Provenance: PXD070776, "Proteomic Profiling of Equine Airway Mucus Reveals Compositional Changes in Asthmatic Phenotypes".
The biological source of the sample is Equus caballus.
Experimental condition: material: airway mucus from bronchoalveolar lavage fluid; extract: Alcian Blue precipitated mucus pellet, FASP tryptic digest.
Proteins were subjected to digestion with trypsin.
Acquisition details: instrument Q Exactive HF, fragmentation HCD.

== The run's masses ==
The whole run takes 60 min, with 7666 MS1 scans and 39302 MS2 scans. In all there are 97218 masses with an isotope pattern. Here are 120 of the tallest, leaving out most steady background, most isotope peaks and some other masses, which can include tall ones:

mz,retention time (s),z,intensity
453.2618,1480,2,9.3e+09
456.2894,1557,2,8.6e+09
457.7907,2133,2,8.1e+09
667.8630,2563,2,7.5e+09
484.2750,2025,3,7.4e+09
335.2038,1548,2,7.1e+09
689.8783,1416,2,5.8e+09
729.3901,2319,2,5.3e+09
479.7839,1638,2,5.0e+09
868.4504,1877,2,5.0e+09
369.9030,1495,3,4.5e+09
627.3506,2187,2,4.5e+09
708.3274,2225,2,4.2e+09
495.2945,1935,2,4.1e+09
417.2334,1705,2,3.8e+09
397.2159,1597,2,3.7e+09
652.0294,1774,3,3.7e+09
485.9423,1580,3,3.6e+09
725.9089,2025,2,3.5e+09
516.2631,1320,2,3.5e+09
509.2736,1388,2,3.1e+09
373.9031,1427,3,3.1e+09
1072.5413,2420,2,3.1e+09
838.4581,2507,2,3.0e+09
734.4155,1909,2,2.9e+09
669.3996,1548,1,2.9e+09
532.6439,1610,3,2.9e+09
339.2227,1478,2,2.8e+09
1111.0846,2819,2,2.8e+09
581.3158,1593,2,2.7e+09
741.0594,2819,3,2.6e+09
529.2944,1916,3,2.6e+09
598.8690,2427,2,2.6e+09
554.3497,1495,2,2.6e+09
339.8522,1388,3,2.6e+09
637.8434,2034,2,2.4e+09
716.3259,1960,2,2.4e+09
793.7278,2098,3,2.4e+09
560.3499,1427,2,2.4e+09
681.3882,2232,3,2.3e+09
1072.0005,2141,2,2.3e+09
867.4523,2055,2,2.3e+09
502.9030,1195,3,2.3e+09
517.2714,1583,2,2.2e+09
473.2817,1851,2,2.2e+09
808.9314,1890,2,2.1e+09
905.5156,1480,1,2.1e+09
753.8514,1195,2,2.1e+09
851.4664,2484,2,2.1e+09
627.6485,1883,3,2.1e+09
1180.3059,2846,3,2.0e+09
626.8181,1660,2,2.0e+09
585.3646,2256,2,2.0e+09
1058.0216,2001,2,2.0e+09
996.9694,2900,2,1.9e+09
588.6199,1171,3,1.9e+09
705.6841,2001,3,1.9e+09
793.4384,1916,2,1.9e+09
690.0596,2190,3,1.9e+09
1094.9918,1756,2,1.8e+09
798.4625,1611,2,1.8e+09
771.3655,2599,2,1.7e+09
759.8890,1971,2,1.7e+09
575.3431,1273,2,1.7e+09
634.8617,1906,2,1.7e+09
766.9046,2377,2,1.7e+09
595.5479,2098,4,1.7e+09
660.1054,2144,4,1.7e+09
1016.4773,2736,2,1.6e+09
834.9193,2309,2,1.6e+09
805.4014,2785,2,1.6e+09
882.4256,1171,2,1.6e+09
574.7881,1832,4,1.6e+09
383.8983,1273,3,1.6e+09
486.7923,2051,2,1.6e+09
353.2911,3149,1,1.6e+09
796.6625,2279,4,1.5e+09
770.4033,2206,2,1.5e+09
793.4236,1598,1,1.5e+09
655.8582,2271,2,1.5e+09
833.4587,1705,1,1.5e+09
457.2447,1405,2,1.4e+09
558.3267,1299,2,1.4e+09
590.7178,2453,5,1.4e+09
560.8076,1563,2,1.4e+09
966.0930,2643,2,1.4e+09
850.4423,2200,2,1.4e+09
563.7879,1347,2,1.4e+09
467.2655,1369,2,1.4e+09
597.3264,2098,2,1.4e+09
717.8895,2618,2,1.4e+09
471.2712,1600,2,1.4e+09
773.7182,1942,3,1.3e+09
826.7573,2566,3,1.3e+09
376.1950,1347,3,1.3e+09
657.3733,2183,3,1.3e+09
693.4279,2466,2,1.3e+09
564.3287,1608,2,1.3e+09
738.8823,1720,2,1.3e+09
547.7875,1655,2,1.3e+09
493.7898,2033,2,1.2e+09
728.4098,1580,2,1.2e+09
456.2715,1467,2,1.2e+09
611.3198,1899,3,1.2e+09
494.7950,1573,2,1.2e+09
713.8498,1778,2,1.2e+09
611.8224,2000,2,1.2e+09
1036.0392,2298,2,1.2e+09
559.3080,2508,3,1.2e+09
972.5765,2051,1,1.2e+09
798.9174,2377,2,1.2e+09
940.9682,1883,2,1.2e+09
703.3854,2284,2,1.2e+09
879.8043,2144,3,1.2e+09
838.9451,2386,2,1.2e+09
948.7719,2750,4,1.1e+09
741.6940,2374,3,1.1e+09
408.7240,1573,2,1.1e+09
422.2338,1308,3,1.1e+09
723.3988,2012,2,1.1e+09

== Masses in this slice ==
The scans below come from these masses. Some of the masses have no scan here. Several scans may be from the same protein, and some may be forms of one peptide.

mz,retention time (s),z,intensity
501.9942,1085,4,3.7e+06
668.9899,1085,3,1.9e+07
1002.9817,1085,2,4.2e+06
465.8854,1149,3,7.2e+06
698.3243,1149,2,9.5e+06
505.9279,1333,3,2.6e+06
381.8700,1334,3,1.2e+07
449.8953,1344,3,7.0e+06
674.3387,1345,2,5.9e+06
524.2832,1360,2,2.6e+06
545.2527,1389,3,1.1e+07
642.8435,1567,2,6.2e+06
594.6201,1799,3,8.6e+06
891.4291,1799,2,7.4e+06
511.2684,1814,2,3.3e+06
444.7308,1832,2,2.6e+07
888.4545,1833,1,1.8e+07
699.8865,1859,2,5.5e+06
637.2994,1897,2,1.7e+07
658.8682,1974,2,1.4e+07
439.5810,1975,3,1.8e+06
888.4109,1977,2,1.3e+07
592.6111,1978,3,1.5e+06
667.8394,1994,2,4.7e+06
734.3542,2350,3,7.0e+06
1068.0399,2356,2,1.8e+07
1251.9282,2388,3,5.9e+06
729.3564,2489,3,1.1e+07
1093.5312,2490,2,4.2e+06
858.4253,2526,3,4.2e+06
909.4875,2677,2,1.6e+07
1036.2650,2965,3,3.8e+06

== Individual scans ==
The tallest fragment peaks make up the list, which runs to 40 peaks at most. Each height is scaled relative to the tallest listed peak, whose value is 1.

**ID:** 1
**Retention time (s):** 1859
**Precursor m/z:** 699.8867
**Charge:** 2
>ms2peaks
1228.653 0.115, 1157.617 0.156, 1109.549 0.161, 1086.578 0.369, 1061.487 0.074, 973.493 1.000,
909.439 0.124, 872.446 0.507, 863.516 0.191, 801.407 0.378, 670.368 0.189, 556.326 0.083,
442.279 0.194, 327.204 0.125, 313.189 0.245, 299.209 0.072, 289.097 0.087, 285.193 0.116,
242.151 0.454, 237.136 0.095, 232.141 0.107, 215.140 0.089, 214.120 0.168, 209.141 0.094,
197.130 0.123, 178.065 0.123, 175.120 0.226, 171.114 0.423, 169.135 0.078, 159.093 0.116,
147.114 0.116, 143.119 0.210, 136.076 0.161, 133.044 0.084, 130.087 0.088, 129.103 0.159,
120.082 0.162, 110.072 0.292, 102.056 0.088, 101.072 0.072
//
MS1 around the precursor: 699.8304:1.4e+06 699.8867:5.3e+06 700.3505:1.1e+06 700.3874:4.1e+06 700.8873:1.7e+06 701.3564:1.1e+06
Best hit: VAAALTAMNNPLGR
Confidence: 99%
Protein: Thymidine phosphorylase (TYMP, A0A9L0T2D6)
Matched peaks: 143.119: a2, 171.114: b2, 175.120: y1, 197.130: internal-LT-H2O, 214.120: internal-AAA, 215.140: internal-LT, 232.141: y2, 242.151: b3, 285.193: a4, 313.189: b4, 327.204: internal-AAAL, 442.279: y4, 556.326: y5, 670.368: y6, 801.407: y7, 872.446: y8, 973.493: y9, 1086.578: y10, 1157.617: y11, 1228.653: y12

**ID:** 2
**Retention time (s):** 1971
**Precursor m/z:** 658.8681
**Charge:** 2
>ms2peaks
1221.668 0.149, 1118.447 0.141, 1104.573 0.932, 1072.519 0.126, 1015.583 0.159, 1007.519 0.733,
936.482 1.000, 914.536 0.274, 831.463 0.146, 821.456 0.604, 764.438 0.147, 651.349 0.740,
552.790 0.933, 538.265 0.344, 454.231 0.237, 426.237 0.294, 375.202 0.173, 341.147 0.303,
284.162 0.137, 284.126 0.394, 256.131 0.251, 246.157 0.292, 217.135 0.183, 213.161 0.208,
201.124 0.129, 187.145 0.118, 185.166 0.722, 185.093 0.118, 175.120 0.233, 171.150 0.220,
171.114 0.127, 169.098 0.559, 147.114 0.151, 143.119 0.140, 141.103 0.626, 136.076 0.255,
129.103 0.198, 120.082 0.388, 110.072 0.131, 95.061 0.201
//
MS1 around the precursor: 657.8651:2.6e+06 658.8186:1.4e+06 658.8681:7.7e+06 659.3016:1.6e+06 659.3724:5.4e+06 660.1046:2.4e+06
Best hit: LVPADGILYEAR
Confidence: 99%
Protein: Thymidine phosphorylase (TYMP, A0A9L0T2D6)
Matched peaks: 136.076: imm Y, 141.103: internal-PA-CO, 143.119: internal-GI-CO, 169.098: internal-PA, 171.114: internal-GI, 175.120: y1, 185.166: a2, 213.161: b2, 246.157: y2, 284.126: internal-PAD, 341.147: internal-PADG, 375.202: y3, 454.231: internal-PADGI, 538.265: y4, 552.790: y10^2+, 651.349: y5, 764.438: y6, 821.456: y7, 936.482: y8, 1007.519: y9, 1104.573: y10

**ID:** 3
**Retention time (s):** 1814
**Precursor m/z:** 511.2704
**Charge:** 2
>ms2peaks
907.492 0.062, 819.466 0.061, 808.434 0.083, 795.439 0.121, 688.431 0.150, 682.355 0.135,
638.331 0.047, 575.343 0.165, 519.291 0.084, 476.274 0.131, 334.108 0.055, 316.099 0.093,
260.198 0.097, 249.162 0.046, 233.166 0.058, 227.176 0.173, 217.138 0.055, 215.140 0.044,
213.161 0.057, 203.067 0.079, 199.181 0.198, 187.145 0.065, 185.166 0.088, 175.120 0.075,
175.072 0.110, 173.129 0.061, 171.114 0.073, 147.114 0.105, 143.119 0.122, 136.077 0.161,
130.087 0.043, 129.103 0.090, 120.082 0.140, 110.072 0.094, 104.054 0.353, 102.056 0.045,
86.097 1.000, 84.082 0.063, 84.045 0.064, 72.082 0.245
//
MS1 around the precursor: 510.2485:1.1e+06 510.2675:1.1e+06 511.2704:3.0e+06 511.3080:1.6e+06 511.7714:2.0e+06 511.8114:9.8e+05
Best hit: DSMLVSELK
Confidence: 99%
Protein: Ubiquitin-like protein ISG15 (ISG15, A0A9L0QZV7)
Matched peaks: 72.082: imm V, 84.045: imm E-H2O, 84.082: imm K-NH3, 86.097: imm L/I, 102.056: imm E, 104.054: imm M, 129.103: y1-H2O, 130.087: y1-NH3, 147.114: y1, 175.072: a2, 185.166: internal-LV-CO, 203.067: b2, 213.161: internal-LV, 260.198: y2, 316.099: b3-H2O, 334.108: b3, 476.274: y4, 575.343: y5, 688.431: y6, 819.466: y7

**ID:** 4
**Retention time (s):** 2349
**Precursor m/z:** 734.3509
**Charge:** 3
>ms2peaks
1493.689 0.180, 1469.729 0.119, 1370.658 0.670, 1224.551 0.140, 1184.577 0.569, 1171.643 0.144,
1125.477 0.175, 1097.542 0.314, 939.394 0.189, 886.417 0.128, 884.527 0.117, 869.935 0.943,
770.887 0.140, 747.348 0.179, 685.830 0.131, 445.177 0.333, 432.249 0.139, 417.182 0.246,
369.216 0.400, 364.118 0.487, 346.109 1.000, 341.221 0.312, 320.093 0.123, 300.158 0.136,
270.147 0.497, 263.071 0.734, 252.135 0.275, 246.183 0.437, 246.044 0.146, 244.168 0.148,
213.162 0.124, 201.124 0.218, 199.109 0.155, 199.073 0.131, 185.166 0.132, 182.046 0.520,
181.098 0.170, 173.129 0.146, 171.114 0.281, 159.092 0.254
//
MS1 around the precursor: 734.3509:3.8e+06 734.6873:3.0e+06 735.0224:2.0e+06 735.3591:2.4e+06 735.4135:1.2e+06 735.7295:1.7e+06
Best hit: DM(+15.99)TVPTAVWSGGHDWLADVK
Confidence: 99%
Protein: Gastric triacylglycerol lipase (LIPA, A0A9L0TRN5)
Matched peaks: 159.092: imm W, 171.114: internal-AV, 173.129: internal-TV-CO, 181.098: internal-PT-H2O, 199.073: b2-CH4SO, 199.109: internal-PT, 201.124: internal-TV, 246.183: y2, 252.135: internal-PTA-H2O, 263.071: b2, 270.147: internal-PTA, 300.158: internal-LAD, 346.109: b3-H2O, 364.118: b3, 369.216: internal-VPTA, 432.249: y4, 445.177: b4-H2O, 685.830: y12^2+, 770.887: y14^2+, 869.935: y16^2+, 1097.542: y10, 1184.577: y11, 1370.658: y12, 1469.729: y13

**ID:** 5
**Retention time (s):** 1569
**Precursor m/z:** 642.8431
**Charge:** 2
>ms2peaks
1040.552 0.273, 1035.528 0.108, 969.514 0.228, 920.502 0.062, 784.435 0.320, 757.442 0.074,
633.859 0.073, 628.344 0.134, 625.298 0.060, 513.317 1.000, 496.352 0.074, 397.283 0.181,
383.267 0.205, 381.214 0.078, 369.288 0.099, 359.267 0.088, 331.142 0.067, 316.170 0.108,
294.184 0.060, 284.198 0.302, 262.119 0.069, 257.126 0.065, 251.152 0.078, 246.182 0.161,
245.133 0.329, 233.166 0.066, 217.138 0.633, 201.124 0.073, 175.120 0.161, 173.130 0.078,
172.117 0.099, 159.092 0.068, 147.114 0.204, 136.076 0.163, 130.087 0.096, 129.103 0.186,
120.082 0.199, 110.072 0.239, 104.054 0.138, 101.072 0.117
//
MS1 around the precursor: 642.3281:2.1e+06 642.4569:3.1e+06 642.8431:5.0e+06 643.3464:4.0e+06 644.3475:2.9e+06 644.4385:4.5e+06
Best hit: MLAGQGVDPGLAR
Confidence: 99%
Protein: Thymidine phosphorylase (TYMP, A0A9L0T2D6)
Matched peaks: 101.072: imm Q, 104.054: imm M, 175.120: y1, 217.138: a2, 245.133: b2, 257.126: internal-AGQ, 316.170: b3, 513.317: y5, 628.344: y6, 784.435: y8, 969.514: y10, 1040.552: y11

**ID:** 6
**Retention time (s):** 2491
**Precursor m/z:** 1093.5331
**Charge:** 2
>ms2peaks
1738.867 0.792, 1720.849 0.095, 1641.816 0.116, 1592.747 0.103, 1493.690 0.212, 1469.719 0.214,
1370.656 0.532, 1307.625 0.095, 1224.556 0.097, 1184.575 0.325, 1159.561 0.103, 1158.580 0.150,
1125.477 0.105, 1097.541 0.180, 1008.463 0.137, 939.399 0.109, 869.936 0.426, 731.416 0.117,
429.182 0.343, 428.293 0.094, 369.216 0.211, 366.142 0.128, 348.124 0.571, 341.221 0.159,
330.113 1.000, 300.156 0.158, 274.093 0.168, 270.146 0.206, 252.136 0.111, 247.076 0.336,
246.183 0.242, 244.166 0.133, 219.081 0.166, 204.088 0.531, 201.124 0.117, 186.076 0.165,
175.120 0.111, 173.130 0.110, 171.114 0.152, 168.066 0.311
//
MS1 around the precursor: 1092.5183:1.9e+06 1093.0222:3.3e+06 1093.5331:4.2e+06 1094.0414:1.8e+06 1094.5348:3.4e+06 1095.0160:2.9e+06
Best hit: DMTVPTAVWSGGHDWLADVK with an M+1 precursor
Confidence: 99%
Protein: Gastric triacylglycerol lipase (LIPA, A0A9L0TRN5)
Matched peaks: 171.114: internal-AV, 173.130: internal-TV-CO, 201.124: internal-TV, 219.081: a2, 246.183: y2, 247.076: b2, 252.136: internal-PTA-H2O, 270.146: internal-PTA, 300.156: internal-LAD, 330.113: b3-H2O, 348.124: b3, 369.216: internal-VPTA, 429.182: b4-H2O, 731.416: y6, 869.936: y16^2+, 1097.541: y10, 1184.575: y11, 1370.656: y12, 1469.719: y13, 1641.816: y15, 1720.849: y16-H2O, 1738.867: y16

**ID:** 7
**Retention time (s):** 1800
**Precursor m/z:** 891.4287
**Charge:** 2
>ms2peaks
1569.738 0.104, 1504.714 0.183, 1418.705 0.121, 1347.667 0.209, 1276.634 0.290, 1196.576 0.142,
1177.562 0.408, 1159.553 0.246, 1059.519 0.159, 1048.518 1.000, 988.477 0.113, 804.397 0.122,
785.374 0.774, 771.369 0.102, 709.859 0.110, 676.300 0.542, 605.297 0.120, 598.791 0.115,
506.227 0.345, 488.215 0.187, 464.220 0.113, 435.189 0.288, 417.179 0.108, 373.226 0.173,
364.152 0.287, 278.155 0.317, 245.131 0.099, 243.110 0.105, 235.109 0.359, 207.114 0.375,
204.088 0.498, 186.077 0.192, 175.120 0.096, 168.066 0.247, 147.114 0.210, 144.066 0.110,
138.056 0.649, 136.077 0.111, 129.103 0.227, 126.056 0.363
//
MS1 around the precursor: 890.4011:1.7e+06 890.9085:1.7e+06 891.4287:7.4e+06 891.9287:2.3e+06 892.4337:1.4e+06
Best hit: SFEAAVEPFKPDADMK
Confidence: 99%
Protein: Uteroglobin (SCGB1A1A, I1VZ96)
Matched peaks: 129.103: y1-H2O, 147.114: y1, 207.114: a2, 235.109: b2, 245.131: internal-PF, 278.155: y2, 364.152: b3, 373.226: internal-PFK, 417.179: b4-H2O, 435.189: b4, 464.220: y4, 488.215: b5-H2O, 506.227: b5, 605.297: b6, 676.300: y6, 709.859: y13^2+, 804.397: y7, 1048.518: y9, 1159.553: y10-H2O, 1177.562: y10, 1276.634: y11, 1347.667: y12, 1418.705: y13, 1504.714: b14

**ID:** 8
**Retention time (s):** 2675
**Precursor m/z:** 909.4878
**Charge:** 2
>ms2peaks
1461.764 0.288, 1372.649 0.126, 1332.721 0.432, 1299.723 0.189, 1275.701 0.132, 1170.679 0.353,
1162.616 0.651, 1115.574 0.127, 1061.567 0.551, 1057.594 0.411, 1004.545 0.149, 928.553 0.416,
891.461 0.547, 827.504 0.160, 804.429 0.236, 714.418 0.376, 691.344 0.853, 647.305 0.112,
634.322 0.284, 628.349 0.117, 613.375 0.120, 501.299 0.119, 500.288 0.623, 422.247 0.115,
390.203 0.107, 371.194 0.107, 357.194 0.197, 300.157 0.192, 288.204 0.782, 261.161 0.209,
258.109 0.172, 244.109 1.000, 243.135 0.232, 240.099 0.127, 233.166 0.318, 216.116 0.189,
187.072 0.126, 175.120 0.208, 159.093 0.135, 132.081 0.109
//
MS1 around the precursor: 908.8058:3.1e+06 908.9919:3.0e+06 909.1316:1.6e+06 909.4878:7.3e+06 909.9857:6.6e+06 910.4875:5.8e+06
Best hit: GWIEGLTGLSIGPDFQK
Confidence: 90%
Protein: Calponin (CNN2, A0A3Q2HEE5)
Matched peaks: 159.093: imm W, 187.072: internal-EG, 216.116: a2, 243.135: internal-IE, 244.109: b2, 300.157: internal-IEG, 357.194: b3, 634.322: y5, 691.344: y6, 804.429: y7, 891.461: y8, 1004.545: y9, 1061.567: y10, 1162.616: y11, 1275.701: y12, 1332.721: y13, 1461.764: y14
Looks chimeric with: FLEQELETITIPDLR/2 at m/z 908.99, with 175.120: y1, 261.161: b2, 288.204: y2, 390.203: b3, 500.288: y4, 647.305: b5, 714.418: y6, 827.504: y7, 928.553: y8, 1057.594: y9, 1170.679: y10, 1299.723: y11

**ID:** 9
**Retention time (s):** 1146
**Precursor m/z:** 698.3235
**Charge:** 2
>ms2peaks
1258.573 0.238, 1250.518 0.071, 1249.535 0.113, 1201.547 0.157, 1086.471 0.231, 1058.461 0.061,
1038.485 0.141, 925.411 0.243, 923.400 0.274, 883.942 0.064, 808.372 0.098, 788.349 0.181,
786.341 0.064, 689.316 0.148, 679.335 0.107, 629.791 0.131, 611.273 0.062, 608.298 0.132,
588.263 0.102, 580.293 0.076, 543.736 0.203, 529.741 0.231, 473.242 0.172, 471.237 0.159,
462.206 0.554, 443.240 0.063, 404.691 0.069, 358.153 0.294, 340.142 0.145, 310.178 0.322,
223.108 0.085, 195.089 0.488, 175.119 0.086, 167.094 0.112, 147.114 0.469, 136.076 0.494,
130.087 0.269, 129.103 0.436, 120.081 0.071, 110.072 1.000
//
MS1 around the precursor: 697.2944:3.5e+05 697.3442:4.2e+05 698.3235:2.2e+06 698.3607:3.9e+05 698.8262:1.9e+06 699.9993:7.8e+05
Best hit: HGYLHAEDYYK
Confidence: 99%
Protein: Complement factor H (CFH, F7E3H8)
Matched peaks: 110.072: imm H, 129.103: y1-H2O, 130.087: y1-NH3, 136.076: imm Y, 147.114: y1, 167.094: a2, 195.089: b2, 310.178: y2, 340.142: b3-H2O, 358.153: b3, 404.691: b7^2+, 443.240: a4, 462.206: b8^2+, 471.237: b4, 473.242: y3, 543.736: b9^2+, 588.263: y4, 608.298: b5, 629.791: y10^2+, 679.335: b6, 689.316: precursor-H2O^2+, 788.349: y6, 808.372: b7, 923.400: b8, 925.411: y7, 1038.485: y8, 1086.471: b9, 1201.547: y9, 1249.535: b10, 1258.573: y10

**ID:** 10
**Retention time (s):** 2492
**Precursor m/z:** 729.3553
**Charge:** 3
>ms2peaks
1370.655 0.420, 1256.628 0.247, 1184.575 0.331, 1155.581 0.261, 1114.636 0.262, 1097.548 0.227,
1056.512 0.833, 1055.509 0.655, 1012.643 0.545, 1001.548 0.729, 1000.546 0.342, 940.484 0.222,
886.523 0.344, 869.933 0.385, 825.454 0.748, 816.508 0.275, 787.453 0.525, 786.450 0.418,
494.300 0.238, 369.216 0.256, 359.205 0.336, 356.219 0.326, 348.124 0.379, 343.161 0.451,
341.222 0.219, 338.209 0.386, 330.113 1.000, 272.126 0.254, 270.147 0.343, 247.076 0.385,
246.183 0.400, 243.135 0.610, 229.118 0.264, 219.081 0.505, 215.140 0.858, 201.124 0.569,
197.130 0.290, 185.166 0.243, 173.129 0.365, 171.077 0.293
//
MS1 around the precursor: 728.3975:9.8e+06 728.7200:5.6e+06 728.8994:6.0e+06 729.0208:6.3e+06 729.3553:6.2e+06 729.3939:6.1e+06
Best hit: DMTVPTAVWSGGHDWLADVK with an M+1 precursor
Confidence: 90%
Protein: Gastric triacylglycerol lipase (LIPA, A0A9L0TRN5)
Matched peaks: 219.081: a2, 246.183: y2, 247.076: b2, 270.147: internal-PTA, 330.113: b3-H2O, 348.124: b3, 369.216: internal-VPTA, 869.933: y16^2+, 1097.548: y10, 1184.575: y11, 1370.655: y12

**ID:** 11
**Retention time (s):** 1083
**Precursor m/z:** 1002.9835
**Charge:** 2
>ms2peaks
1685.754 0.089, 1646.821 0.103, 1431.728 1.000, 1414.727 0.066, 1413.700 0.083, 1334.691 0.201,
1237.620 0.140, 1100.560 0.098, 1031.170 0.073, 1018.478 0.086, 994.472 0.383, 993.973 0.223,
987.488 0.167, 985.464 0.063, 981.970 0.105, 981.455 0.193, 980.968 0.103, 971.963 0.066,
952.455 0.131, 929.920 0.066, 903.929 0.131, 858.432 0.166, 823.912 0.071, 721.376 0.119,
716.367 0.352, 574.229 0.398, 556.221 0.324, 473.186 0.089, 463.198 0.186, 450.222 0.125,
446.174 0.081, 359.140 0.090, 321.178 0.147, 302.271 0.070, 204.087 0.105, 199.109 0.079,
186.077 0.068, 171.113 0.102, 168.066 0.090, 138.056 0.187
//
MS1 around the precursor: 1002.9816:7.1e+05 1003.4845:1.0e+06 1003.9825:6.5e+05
Best hit: TPC(+57.02)SQPPHIEHGTIESSK
Confidence: 99%
Protein: Complement factor H (CFH, F7E3H8)
Matched peaks: 171.113: a2, 199.109: b2, 321.178: y3, 359.140: b3, 446.174: b4, 450.222: y4, 473.186: internal-PC(+57.02)SQ, 556.221: b5-H2O, 574.229: b5, 716.367: y13^2+, 721.376: y7, 823.912: y15^2+, 858.432: y8, 903.929: y16^2+, 929.920: b17^2+, 952.455: y17^2+, 987.488: y9, 993.973: precursor-H2O^2+, 994.472: precursor-NH3^2+, 1018.478: b9, 1100.560: y10, 1237.620: y11, 1431.728: y13, 1646.821: y15

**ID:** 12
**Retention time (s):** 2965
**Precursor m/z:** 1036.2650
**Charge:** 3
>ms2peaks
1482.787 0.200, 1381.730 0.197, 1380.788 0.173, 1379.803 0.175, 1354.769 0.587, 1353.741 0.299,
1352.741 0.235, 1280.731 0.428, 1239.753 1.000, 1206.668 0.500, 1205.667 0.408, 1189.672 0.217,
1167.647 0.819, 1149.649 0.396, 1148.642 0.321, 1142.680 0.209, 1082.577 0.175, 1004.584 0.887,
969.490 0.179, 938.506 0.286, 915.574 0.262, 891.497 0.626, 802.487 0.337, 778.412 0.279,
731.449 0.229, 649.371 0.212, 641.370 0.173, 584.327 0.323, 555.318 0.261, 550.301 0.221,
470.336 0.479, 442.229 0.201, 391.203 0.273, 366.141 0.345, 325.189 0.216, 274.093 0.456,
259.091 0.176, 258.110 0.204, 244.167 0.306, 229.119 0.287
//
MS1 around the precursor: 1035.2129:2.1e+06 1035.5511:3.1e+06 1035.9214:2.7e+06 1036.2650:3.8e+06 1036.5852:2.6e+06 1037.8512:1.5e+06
Best hit: ADIHLVELLYLVEELDPNLLANFPLLK with an M+2 precursor
Confidence: 45%
Competing matches: ADIHLVELIYLVEELDPNLLANFPLLK with an M+2 precursor (confidence 45%)
I/L variants: identical fragment masses.
Protein: glutathione transferase (LOC100056462, A0A3Q2HSU7)
Matched peaks for the first candidate: 229.119: internal-DI, 325.189: b6^2+, 470.336: y4, 550.301: b5, 584.327: b10^2+, 649.371: b6, 731.449: y6, 778.412: b7, 802.487: y7, 891.497: b8, 915.574: y8, 1004.584: b9, 1167.647: b10, 1239.753: y11, 1280.731: b11, 1354.769: y12, 1379.803: b12

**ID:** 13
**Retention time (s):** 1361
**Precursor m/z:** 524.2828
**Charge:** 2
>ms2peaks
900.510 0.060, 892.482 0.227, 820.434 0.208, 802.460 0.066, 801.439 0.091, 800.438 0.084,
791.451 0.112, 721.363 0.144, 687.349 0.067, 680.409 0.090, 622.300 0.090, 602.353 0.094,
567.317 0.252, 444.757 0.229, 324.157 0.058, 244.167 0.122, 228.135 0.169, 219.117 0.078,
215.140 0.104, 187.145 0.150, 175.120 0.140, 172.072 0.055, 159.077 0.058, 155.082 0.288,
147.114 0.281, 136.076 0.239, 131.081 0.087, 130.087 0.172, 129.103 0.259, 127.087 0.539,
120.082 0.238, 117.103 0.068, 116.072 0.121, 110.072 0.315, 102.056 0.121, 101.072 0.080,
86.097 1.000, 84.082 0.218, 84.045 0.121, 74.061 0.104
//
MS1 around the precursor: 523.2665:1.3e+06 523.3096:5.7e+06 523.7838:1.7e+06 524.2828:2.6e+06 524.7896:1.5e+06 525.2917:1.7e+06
Best hit: GPPDLPPEPK with an M+1 precursor
Confidence: 99%
Protein: Thymidine phosphorylase (TYMP, A0A9L0T2D6)
Matched peaks: 84.045: imm E-H2O, 84.082: imm K-NH3, 86.097: imm L/I, 102.056: imm E, 127.087: a2, 129.103: y1-H2O, 130.087: y1-NH3, 147.114: y1, 155.082: b2, 244.167: y2, 324.157: internal-PPE, 567.317: y5, 892.482: y8

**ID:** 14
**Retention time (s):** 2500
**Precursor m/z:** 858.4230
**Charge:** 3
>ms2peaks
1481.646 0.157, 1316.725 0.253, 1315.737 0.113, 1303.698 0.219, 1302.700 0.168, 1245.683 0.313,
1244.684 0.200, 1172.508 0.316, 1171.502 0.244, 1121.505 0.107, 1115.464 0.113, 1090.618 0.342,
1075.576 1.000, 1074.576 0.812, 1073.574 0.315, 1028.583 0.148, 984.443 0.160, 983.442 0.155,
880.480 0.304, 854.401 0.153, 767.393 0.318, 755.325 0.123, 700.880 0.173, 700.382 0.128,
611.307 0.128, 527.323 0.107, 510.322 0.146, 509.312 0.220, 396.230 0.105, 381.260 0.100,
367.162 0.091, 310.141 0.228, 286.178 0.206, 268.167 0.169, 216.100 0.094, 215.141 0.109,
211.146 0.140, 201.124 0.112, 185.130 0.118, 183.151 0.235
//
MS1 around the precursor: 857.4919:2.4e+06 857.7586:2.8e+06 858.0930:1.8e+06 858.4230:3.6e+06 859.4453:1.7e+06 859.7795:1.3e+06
Best hit: SSWWAHVEMGPPDPILGVTEAYK with an M+3 precursor
Confidence: 90%
Protein: Aspartate aminotransferase, mitochondrial (GOT2, P08907)
Matched peaks: 310.141: internal-PPD, 367.162: internal-GPPD, 611.307: y5, 700.382: y13^2+, 700.880: y13^2+ 13C, 755.325: b6, 767.393: y7, 854.401: b7, 880.480: y8, 983.442: b8, 984.443: b8 13C, 1090.618: y10, 1171.502: b10, 1172.508: b10 13C, 1302.700: y12, 1303.698: y12 13C

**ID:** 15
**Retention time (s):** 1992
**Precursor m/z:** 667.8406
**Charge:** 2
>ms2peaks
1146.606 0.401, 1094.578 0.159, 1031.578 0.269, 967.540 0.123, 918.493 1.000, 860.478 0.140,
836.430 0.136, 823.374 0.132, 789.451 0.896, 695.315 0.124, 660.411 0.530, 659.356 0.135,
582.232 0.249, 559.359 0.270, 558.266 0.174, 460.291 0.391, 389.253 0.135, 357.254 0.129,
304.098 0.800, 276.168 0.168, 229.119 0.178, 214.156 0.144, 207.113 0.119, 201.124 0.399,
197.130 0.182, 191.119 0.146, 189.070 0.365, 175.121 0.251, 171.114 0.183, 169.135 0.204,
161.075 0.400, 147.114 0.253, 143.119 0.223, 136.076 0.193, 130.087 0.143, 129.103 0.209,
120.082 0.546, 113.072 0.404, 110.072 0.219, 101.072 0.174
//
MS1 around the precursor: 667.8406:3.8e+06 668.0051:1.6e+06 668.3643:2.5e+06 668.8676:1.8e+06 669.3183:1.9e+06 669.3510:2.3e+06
Best hit: GMDLEETVALTR
Confidence: 99%
Protein: Thymidine phosphorylase (TYMP, A0A9L0T2D6)
Matched peaks: 143.119: internal-VA-CO, 161.075: a2, 171.114: internal-VA, 175.121: y1, 189.070: b2, 201.124: internal-TV, 229.119: internal-DL, 276.168: y2, 304.098: b3, 389.253: y3, 460.291: y4, 559.359: y5, 660.411: y6, 789.451: y7, 918.493: y8, 1031.578: y9, 1146.606: y10

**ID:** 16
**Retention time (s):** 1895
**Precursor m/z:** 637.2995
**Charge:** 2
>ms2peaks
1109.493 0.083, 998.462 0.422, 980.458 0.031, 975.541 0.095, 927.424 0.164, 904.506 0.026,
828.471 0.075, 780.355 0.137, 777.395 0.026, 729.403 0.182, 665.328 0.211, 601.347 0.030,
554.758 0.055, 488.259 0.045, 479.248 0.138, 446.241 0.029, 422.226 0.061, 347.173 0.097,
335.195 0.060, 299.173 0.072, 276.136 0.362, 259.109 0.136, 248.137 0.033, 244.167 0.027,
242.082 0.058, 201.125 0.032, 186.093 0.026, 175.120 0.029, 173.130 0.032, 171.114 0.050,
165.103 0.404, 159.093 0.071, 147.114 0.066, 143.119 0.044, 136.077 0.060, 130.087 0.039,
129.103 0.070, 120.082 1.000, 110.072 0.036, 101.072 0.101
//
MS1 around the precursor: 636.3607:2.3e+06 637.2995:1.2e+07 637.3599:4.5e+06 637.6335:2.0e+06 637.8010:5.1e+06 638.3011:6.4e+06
Best hit: FQAFDWGSSTK
Confidence: 99%
Protein: Gastric triacylglycerol lipase (LIPA, A0A9L0TRN5)
Matched peaks: 101.072: imm Q, 120.082: imm F, 129.103: y1-H2O, 130.087: y1-NH3, 147.114: y1, 159.093: imm W, 259.109: b2-NH3, 276.136: b2, 335.195: y3, 347.173: b3, 422.226: y4, 479.248: y5, 554.758: y10-H2O^2+, 665.328: y6, 780.355: y7, 927.424: y8, 980.458: y9-H2O, 998.462: y9, 1109.493: y10-NH3

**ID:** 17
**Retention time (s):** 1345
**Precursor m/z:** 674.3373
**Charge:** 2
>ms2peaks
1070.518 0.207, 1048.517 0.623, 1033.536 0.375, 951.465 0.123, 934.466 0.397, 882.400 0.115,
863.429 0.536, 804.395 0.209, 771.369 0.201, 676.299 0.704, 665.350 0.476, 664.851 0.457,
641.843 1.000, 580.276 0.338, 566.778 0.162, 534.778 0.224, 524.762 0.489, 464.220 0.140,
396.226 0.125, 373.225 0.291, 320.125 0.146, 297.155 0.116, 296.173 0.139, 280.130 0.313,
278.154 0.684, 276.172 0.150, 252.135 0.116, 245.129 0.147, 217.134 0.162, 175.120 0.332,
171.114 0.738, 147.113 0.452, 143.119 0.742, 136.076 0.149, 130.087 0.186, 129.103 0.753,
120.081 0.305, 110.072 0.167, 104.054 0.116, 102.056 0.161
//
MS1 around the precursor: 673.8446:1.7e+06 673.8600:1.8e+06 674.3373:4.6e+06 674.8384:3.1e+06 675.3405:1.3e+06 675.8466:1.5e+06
Compared with scan 7, this peptide measures about 434.18 Da lighter. Shared peaks include scan 7's y1, y2, y4, y6, y7 and y9. Moved by the same mass: scan 7's b6 to 171.114 (b2 here), b14 to 1070.518 (b10 here).
Best hit: AVEPFKPDADMK
Confidence: 99%
Protein: Uteroglobin (SCGB1A1A, I1VZ96)
Matched peaks: 102.056: imm E, 104.054: imm M, 120.081: imm F, 129.103: y1-H2O, 130.087: y1-NH3, 143.119: a2, 147.113: y1, 171.114: b2, 217.134: internal-PF-CO, 245.129: internal-PF, 276.172: internal-FK, 278.154: y2, 373.225: internal-PFK, 464.220: y4, 524.762: y9^2+, 580.276: y10-H2O^2+, 676.299: y6, 804.395: y7, 951.465: y8, 1048.517: y9, 1070.518: b10

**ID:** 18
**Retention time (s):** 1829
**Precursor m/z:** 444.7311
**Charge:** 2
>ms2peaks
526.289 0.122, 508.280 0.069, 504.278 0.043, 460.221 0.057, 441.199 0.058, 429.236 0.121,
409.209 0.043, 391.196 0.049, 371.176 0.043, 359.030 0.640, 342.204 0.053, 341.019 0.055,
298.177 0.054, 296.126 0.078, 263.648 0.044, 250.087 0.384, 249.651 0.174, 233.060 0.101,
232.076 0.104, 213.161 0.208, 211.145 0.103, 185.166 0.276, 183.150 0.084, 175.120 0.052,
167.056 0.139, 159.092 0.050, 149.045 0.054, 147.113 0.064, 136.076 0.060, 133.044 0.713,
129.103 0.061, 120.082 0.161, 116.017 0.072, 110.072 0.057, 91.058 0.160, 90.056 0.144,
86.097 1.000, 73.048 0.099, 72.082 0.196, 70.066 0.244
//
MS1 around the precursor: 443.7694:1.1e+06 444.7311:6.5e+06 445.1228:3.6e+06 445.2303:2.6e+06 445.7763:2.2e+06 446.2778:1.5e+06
Best hit: IVESPLC(+57.02)A
Confidence: 99%
Protein: Uteroglobin (SCGB1A1A, I1VZ96)
Matched peaks: 70.066: imm P, 72.082: imm V, 86.097: imm L/I, 90.056: y1, 133.044: imm C(cam), 183.150: internal-PL-CO, 185.166: a2, 211.145: internal-PL, 213.161: b2, 232.076: y2-H2O, 250.087: y2, 298.177: internal-SPL, 342.204: b3, 371.176: internal-PLC(+57.02), 429.236: b4, 460.221: y4, 508.280: b5-H2O, 526.289: b5

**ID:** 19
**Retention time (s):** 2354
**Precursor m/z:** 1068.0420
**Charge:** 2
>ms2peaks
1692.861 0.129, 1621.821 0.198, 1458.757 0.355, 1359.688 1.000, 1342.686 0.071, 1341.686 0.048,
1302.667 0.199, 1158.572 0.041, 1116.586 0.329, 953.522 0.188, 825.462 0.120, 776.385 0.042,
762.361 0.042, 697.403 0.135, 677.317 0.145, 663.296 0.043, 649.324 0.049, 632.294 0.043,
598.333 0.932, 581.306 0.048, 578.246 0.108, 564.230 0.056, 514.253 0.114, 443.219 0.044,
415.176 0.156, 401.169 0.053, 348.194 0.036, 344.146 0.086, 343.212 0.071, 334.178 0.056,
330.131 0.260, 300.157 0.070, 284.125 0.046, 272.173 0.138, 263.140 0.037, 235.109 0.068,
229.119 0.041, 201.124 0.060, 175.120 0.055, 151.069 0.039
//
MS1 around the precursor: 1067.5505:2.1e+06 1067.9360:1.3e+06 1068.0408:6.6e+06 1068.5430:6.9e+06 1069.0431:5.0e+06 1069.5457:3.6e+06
Best hit: not identified

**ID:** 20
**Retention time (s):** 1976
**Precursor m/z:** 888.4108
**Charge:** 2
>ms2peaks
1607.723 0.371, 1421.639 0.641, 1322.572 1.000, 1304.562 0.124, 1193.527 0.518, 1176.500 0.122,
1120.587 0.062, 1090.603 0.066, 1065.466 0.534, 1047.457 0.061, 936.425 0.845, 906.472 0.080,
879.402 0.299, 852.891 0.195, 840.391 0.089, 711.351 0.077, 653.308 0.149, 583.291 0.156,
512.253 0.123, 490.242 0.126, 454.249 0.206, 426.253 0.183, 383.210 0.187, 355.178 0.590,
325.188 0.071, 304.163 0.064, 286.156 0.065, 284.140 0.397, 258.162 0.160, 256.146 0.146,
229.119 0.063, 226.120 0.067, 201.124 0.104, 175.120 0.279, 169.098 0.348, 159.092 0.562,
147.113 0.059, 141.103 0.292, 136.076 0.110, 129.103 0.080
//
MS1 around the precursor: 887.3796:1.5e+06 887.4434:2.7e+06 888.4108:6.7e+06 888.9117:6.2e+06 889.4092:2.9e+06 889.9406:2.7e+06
Best hit: APWVEQEGPEYWER
Confidence: 99%
Protein: MHC class I antigen (C9K796)
Matched peaks: 136.076: imm Y, 141.103: a2, 159.092: imm W, 169.098: b2, 175.120: y1, 201.124: internal-VE-CO, 229.119: internal-VE, 256.146: internal-PW-CO, 258.162: internal-WV-CO, 284.140: internal-PW, 286.156: internal-WV, 304.163: y2, 355.178: b3, 383.210: internal-PWV, 426.253: a4, 454.249: b4, 490.242: y3, 512.253: internal-PWVE, 583.291: b5, 653.308: y4, 711.351: b6, 840.391: b7, 852.891: y13^2+, 879.402: y6, 936.425: y7, 1047.457: y8-H2O, 1065.466: y8, 1176.500: y9-NH3, 1193.527: y9, 1304.562: y10-H2O, 1322.572: y10, 1421.639: y11, 1607.723: y12

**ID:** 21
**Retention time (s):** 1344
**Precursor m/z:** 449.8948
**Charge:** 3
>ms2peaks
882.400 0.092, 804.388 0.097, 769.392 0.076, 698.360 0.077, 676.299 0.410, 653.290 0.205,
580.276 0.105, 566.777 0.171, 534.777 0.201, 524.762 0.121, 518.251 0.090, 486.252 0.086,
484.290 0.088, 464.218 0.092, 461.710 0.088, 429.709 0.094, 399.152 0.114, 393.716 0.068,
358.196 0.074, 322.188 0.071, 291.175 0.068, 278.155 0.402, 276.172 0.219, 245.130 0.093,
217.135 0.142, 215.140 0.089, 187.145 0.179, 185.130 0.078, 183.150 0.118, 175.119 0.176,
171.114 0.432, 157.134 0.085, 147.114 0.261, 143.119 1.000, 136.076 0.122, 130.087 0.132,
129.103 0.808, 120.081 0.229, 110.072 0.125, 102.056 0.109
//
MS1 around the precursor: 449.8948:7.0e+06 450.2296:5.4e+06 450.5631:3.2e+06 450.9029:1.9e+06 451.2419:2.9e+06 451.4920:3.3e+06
The same neutral mass as scan 17, at another charge and at about the same time. Recurring here: that scan's b2, y1, y2, y4, y6, y7 and y9^2+.
Best hit: AVEPFKPDADMK
Confidence: 99%
Protein: Uteroglobin (SCGB1A1A, I1VZ96)
Matched peaks: 102.056: imm E, 120.081: imm F, 129.103: y1-H2O, 130.087: y1-NH3, 143.119: a2, 147.114: y1, 171.114: b2, 217.135: internal-PF-CO, 245.130: internal-PF, 276.172: internal-FK, 278.155: y2, 399.152: internal-PDAD, 464.218: y4, 524.762: y9^2+, 580.276: y10-H2O^2+, 676.299: y6, 804.388: y7

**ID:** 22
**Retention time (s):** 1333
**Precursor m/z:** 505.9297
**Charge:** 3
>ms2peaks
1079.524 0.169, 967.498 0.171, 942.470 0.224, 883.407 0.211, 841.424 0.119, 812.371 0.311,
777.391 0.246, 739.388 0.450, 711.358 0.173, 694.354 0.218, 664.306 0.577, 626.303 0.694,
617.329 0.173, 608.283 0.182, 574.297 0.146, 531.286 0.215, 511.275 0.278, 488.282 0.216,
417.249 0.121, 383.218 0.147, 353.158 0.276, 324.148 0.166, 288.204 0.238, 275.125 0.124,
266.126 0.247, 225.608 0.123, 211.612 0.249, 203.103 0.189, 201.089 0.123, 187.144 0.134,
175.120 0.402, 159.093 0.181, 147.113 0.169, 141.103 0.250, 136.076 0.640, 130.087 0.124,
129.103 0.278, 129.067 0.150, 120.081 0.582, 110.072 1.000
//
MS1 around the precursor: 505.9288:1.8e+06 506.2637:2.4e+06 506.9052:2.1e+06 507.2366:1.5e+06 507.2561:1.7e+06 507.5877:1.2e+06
Best hit: HQSPVDILDQHAR
Confidence: 99%
Protein: Receptor-type tyrosine-protein phosphatase gamma (PTPRG, A0A9L0TH63)
Matched peaks: 110.072: imm H, 175.120: y1, 225.608: b4^2+, 266.126: b2, 353.158: b3, 383.218: y3, 511.275: y4, 626.303: y5, 664.306: b6, 739.388: y6, 777.391: b7, 967.498: y8

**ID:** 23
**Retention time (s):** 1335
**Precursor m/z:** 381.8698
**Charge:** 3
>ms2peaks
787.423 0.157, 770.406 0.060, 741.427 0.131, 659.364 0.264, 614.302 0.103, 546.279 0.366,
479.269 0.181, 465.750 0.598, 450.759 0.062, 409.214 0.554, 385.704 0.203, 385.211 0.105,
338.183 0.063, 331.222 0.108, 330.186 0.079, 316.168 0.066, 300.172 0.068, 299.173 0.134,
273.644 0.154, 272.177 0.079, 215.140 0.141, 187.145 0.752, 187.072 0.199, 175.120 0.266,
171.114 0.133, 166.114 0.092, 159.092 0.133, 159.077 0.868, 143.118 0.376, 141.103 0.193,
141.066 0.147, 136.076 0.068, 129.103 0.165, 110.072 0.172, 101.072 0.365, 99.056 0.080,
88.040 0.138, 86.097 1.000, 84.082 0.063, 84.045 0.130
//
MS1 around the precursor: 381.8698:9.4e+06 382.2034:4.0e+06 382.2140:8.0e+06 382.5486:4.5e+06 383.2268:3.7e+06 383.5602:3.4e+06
Best hit: DAGLQLHAYR
Confidence: 99%
Protein: Aspartate aminotransferase, mitochondrial (GOT2, P08907)
Matched peaks: 84.045: imm Q-NH3, 86.097: imm L/I, 88.040: a1, 101.072: imm Q, 110.072: imm H, 136.076: imm Y, 143.118: internal-GL-CO, 159.077: a2, 171.114: internal-GL, 175.120: y1, 187.072: b2, 273.644: y4^2+, 299.173: internal-GLQ, 330.186: y5^2+, 338.183: y2, 385.704: y6-NH3^2+, 450.759: y7^2+, 479.269: y8^2+, 546.279: y4, 659.364: y5, 787.423: y6

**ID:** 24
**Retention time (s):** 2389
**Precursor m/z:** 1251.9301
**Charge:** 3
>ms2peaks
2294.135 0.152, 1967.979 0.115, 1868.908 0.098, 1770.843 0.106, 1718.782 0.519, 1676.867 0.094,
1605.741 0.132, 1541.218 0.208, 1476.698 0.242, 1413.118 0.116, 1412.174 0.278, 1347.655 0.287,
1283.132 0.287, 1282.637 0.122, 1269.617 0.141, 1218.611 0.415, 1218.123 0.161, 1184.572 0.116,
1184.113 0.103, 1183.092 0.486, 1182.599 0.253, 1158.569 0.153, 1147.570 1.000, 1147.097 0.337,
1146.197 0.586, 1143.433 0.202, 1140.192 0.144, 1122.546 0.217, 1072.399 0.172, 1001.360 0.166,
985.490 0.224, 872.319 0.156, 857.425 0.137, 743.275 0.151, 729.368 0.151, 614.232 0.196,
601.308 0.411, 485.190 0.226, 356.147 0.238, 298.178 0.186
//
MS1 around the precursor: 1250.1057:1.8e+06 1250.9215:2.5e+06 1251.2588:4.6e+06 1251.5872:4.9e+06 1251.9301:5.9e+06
Best hit: TTIPEEEEEEEAAPEVVVEEELFHQ(+0.98)QGAPGASNR with an M+2 precursor
Confidence: 60%
Competing matches: TTIPEEEEEEEAAPEVVVEEELFHQQGAPGASNR with an M+3 precursor (confidence 25%)
A deamidated peptide is hard to tell from a heavier isotope of the unmodified one.
Protein: Lamin-B1 (LMNB1, F6UCU8)
Matched peaks for the first candidate: 298.178: b3-H2O, 356.147: internal-PEE, 601.308: y6, 729.368: y8, 857.425: y9, 1146.197: y31^3+, 1147.570: y21^2+, 1183.092: y22^2+, 1218.611: y23^2+, 1283.132: y24^2+, 1347.655: y25^2+, 1412.174: y26^2+, 1476.698: y27^2+, 1541.218: y28^2+, 1605.741: y29^2+, 1718.782: y31^2+, 1770.843: y16, 2294.135: y21

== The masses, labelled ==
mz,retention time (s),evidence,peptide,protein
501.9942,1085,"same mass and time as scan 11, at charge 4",TPC(+57.02)SQPPHIEHGTIESSK,CFH
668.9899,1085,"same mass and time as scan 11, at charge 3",TPC(+57.02)SQPPHIEHGTIESSK,CFH
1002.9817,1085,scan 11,TPC(+57.02)SQPPHIEHGTIESSK,CFH
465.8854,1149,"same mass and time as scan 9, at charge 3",HGYLHAEDYYK,CFH
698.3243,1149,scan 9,HGYLHAEDYYK,CFH
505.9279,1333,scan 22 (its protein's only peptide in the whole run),HQSPVDILDQHAR,PTPRG (rests on one peptide)
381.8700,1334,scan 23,DAGLQLHAYR,GOT2
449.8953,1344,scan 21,AVEPFKPDADMK,SCGB1A1A
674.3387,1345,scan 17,AVEPFKPDADMK,SCGB1A1A
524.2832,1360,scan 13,GPPDLPPEPK with an M+1 precursor,TYMP
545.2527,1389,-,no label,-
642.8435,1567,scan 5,MLAGQGVDPGLAR,TYMP
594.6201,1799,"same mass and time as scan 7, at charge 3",SFEAAVEPFKPDADMK,SCGB1A1A
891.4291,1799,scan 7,SFEAAVEPFKPDADMK,SCGB1A1A
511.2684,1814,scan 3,DSMLVSELK,ISG15
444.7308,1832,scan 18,IVESPLC(+57.02)A,SCGB1A1A
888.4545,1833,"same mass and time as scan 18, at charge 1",IVESPLC(+57.02)A,SCGB1A1A
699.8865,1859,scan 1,VAAALTAMNNPLGR,TYMP
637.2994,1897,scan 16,FQAFDWGSSTK,LIPA
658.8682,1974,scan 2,LVPADGILYEAR,TYMP
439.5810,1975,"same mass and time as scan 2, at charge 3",LVPADGILYEAR,TYMP
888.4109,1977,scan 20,APWVEQEGPEYWER,MHC class I antigen (C9K796)
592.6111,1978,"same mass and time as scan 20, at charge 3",APWVEQEGPEYWER,MHC class I antigen (C9K796)
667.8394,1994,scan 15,GMDLEETVALTR,TYMP
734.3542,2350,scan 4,DM(+15.99)TVPTAVWSGGHDWLADVK,LIPA
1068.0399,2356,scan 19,no label,-
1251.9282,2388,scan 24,TTIPEEEEEEEAAPEVVVEEELFHQ(+0.98)QGAPGASNR with an M+2 precursor (uncertain),LMNB1
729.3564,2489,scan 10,DMTVPTAVWSGGHDWLADVK with an M+1 precursor,LIPA
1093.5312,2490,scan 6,DMTVPTAVWSGGHDWLADVK with an M+1 precursor,LIPA
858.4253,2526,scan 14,SSWWAHVEMGPPDPILGVTEAYK with an M+3 precursor,GOT2
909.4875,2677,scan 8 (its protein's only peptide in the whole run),GWIEGLTGLSIGPDFQK,CNN2 (rests on one peptide)
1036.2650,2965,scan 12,ADIHLVELLYLVEELDPNLLANFPLLK with an M+2 precursor (I or L uncertain),glutathione transferase (A0A3Q2HSU7)

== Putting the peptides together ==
- Scans 1, 2, 5, 13 and 15: 5 peptides of Thymidine phosphorylase (TYMP, A0A9L0T2D6). These scans cover residues 28-37, 85-96, 194-205, 269-282 and 349-361 of its 585 residues.
- Scans 4, 6, 10 and 16: 2 peptides of Gastric triacylglycerol lipase (LIPA, A0A9L0TRN5). These scans cover residues 355-365 and 382-401 of its 461 residues.
- Scans 7, 17, 18 and 21: 3 peptides of Uteroglobin (SCGB1A1A, I1VZ96). These scans cover residues 41-56 and 84-91 of its 91 residues.
- Scans 9 and 11: 2 peptides of Complement factor H (CFH, F7E3H8). These scans cover residues 340-350 and 874-891 of its 1192 residues.
- Scans 14 and 23: 2 peptides of Aspartate aminotransferase, mitochondrial (GOT2, P08907). These scans cover residues 1-23 and 142-151 of its 401 residues.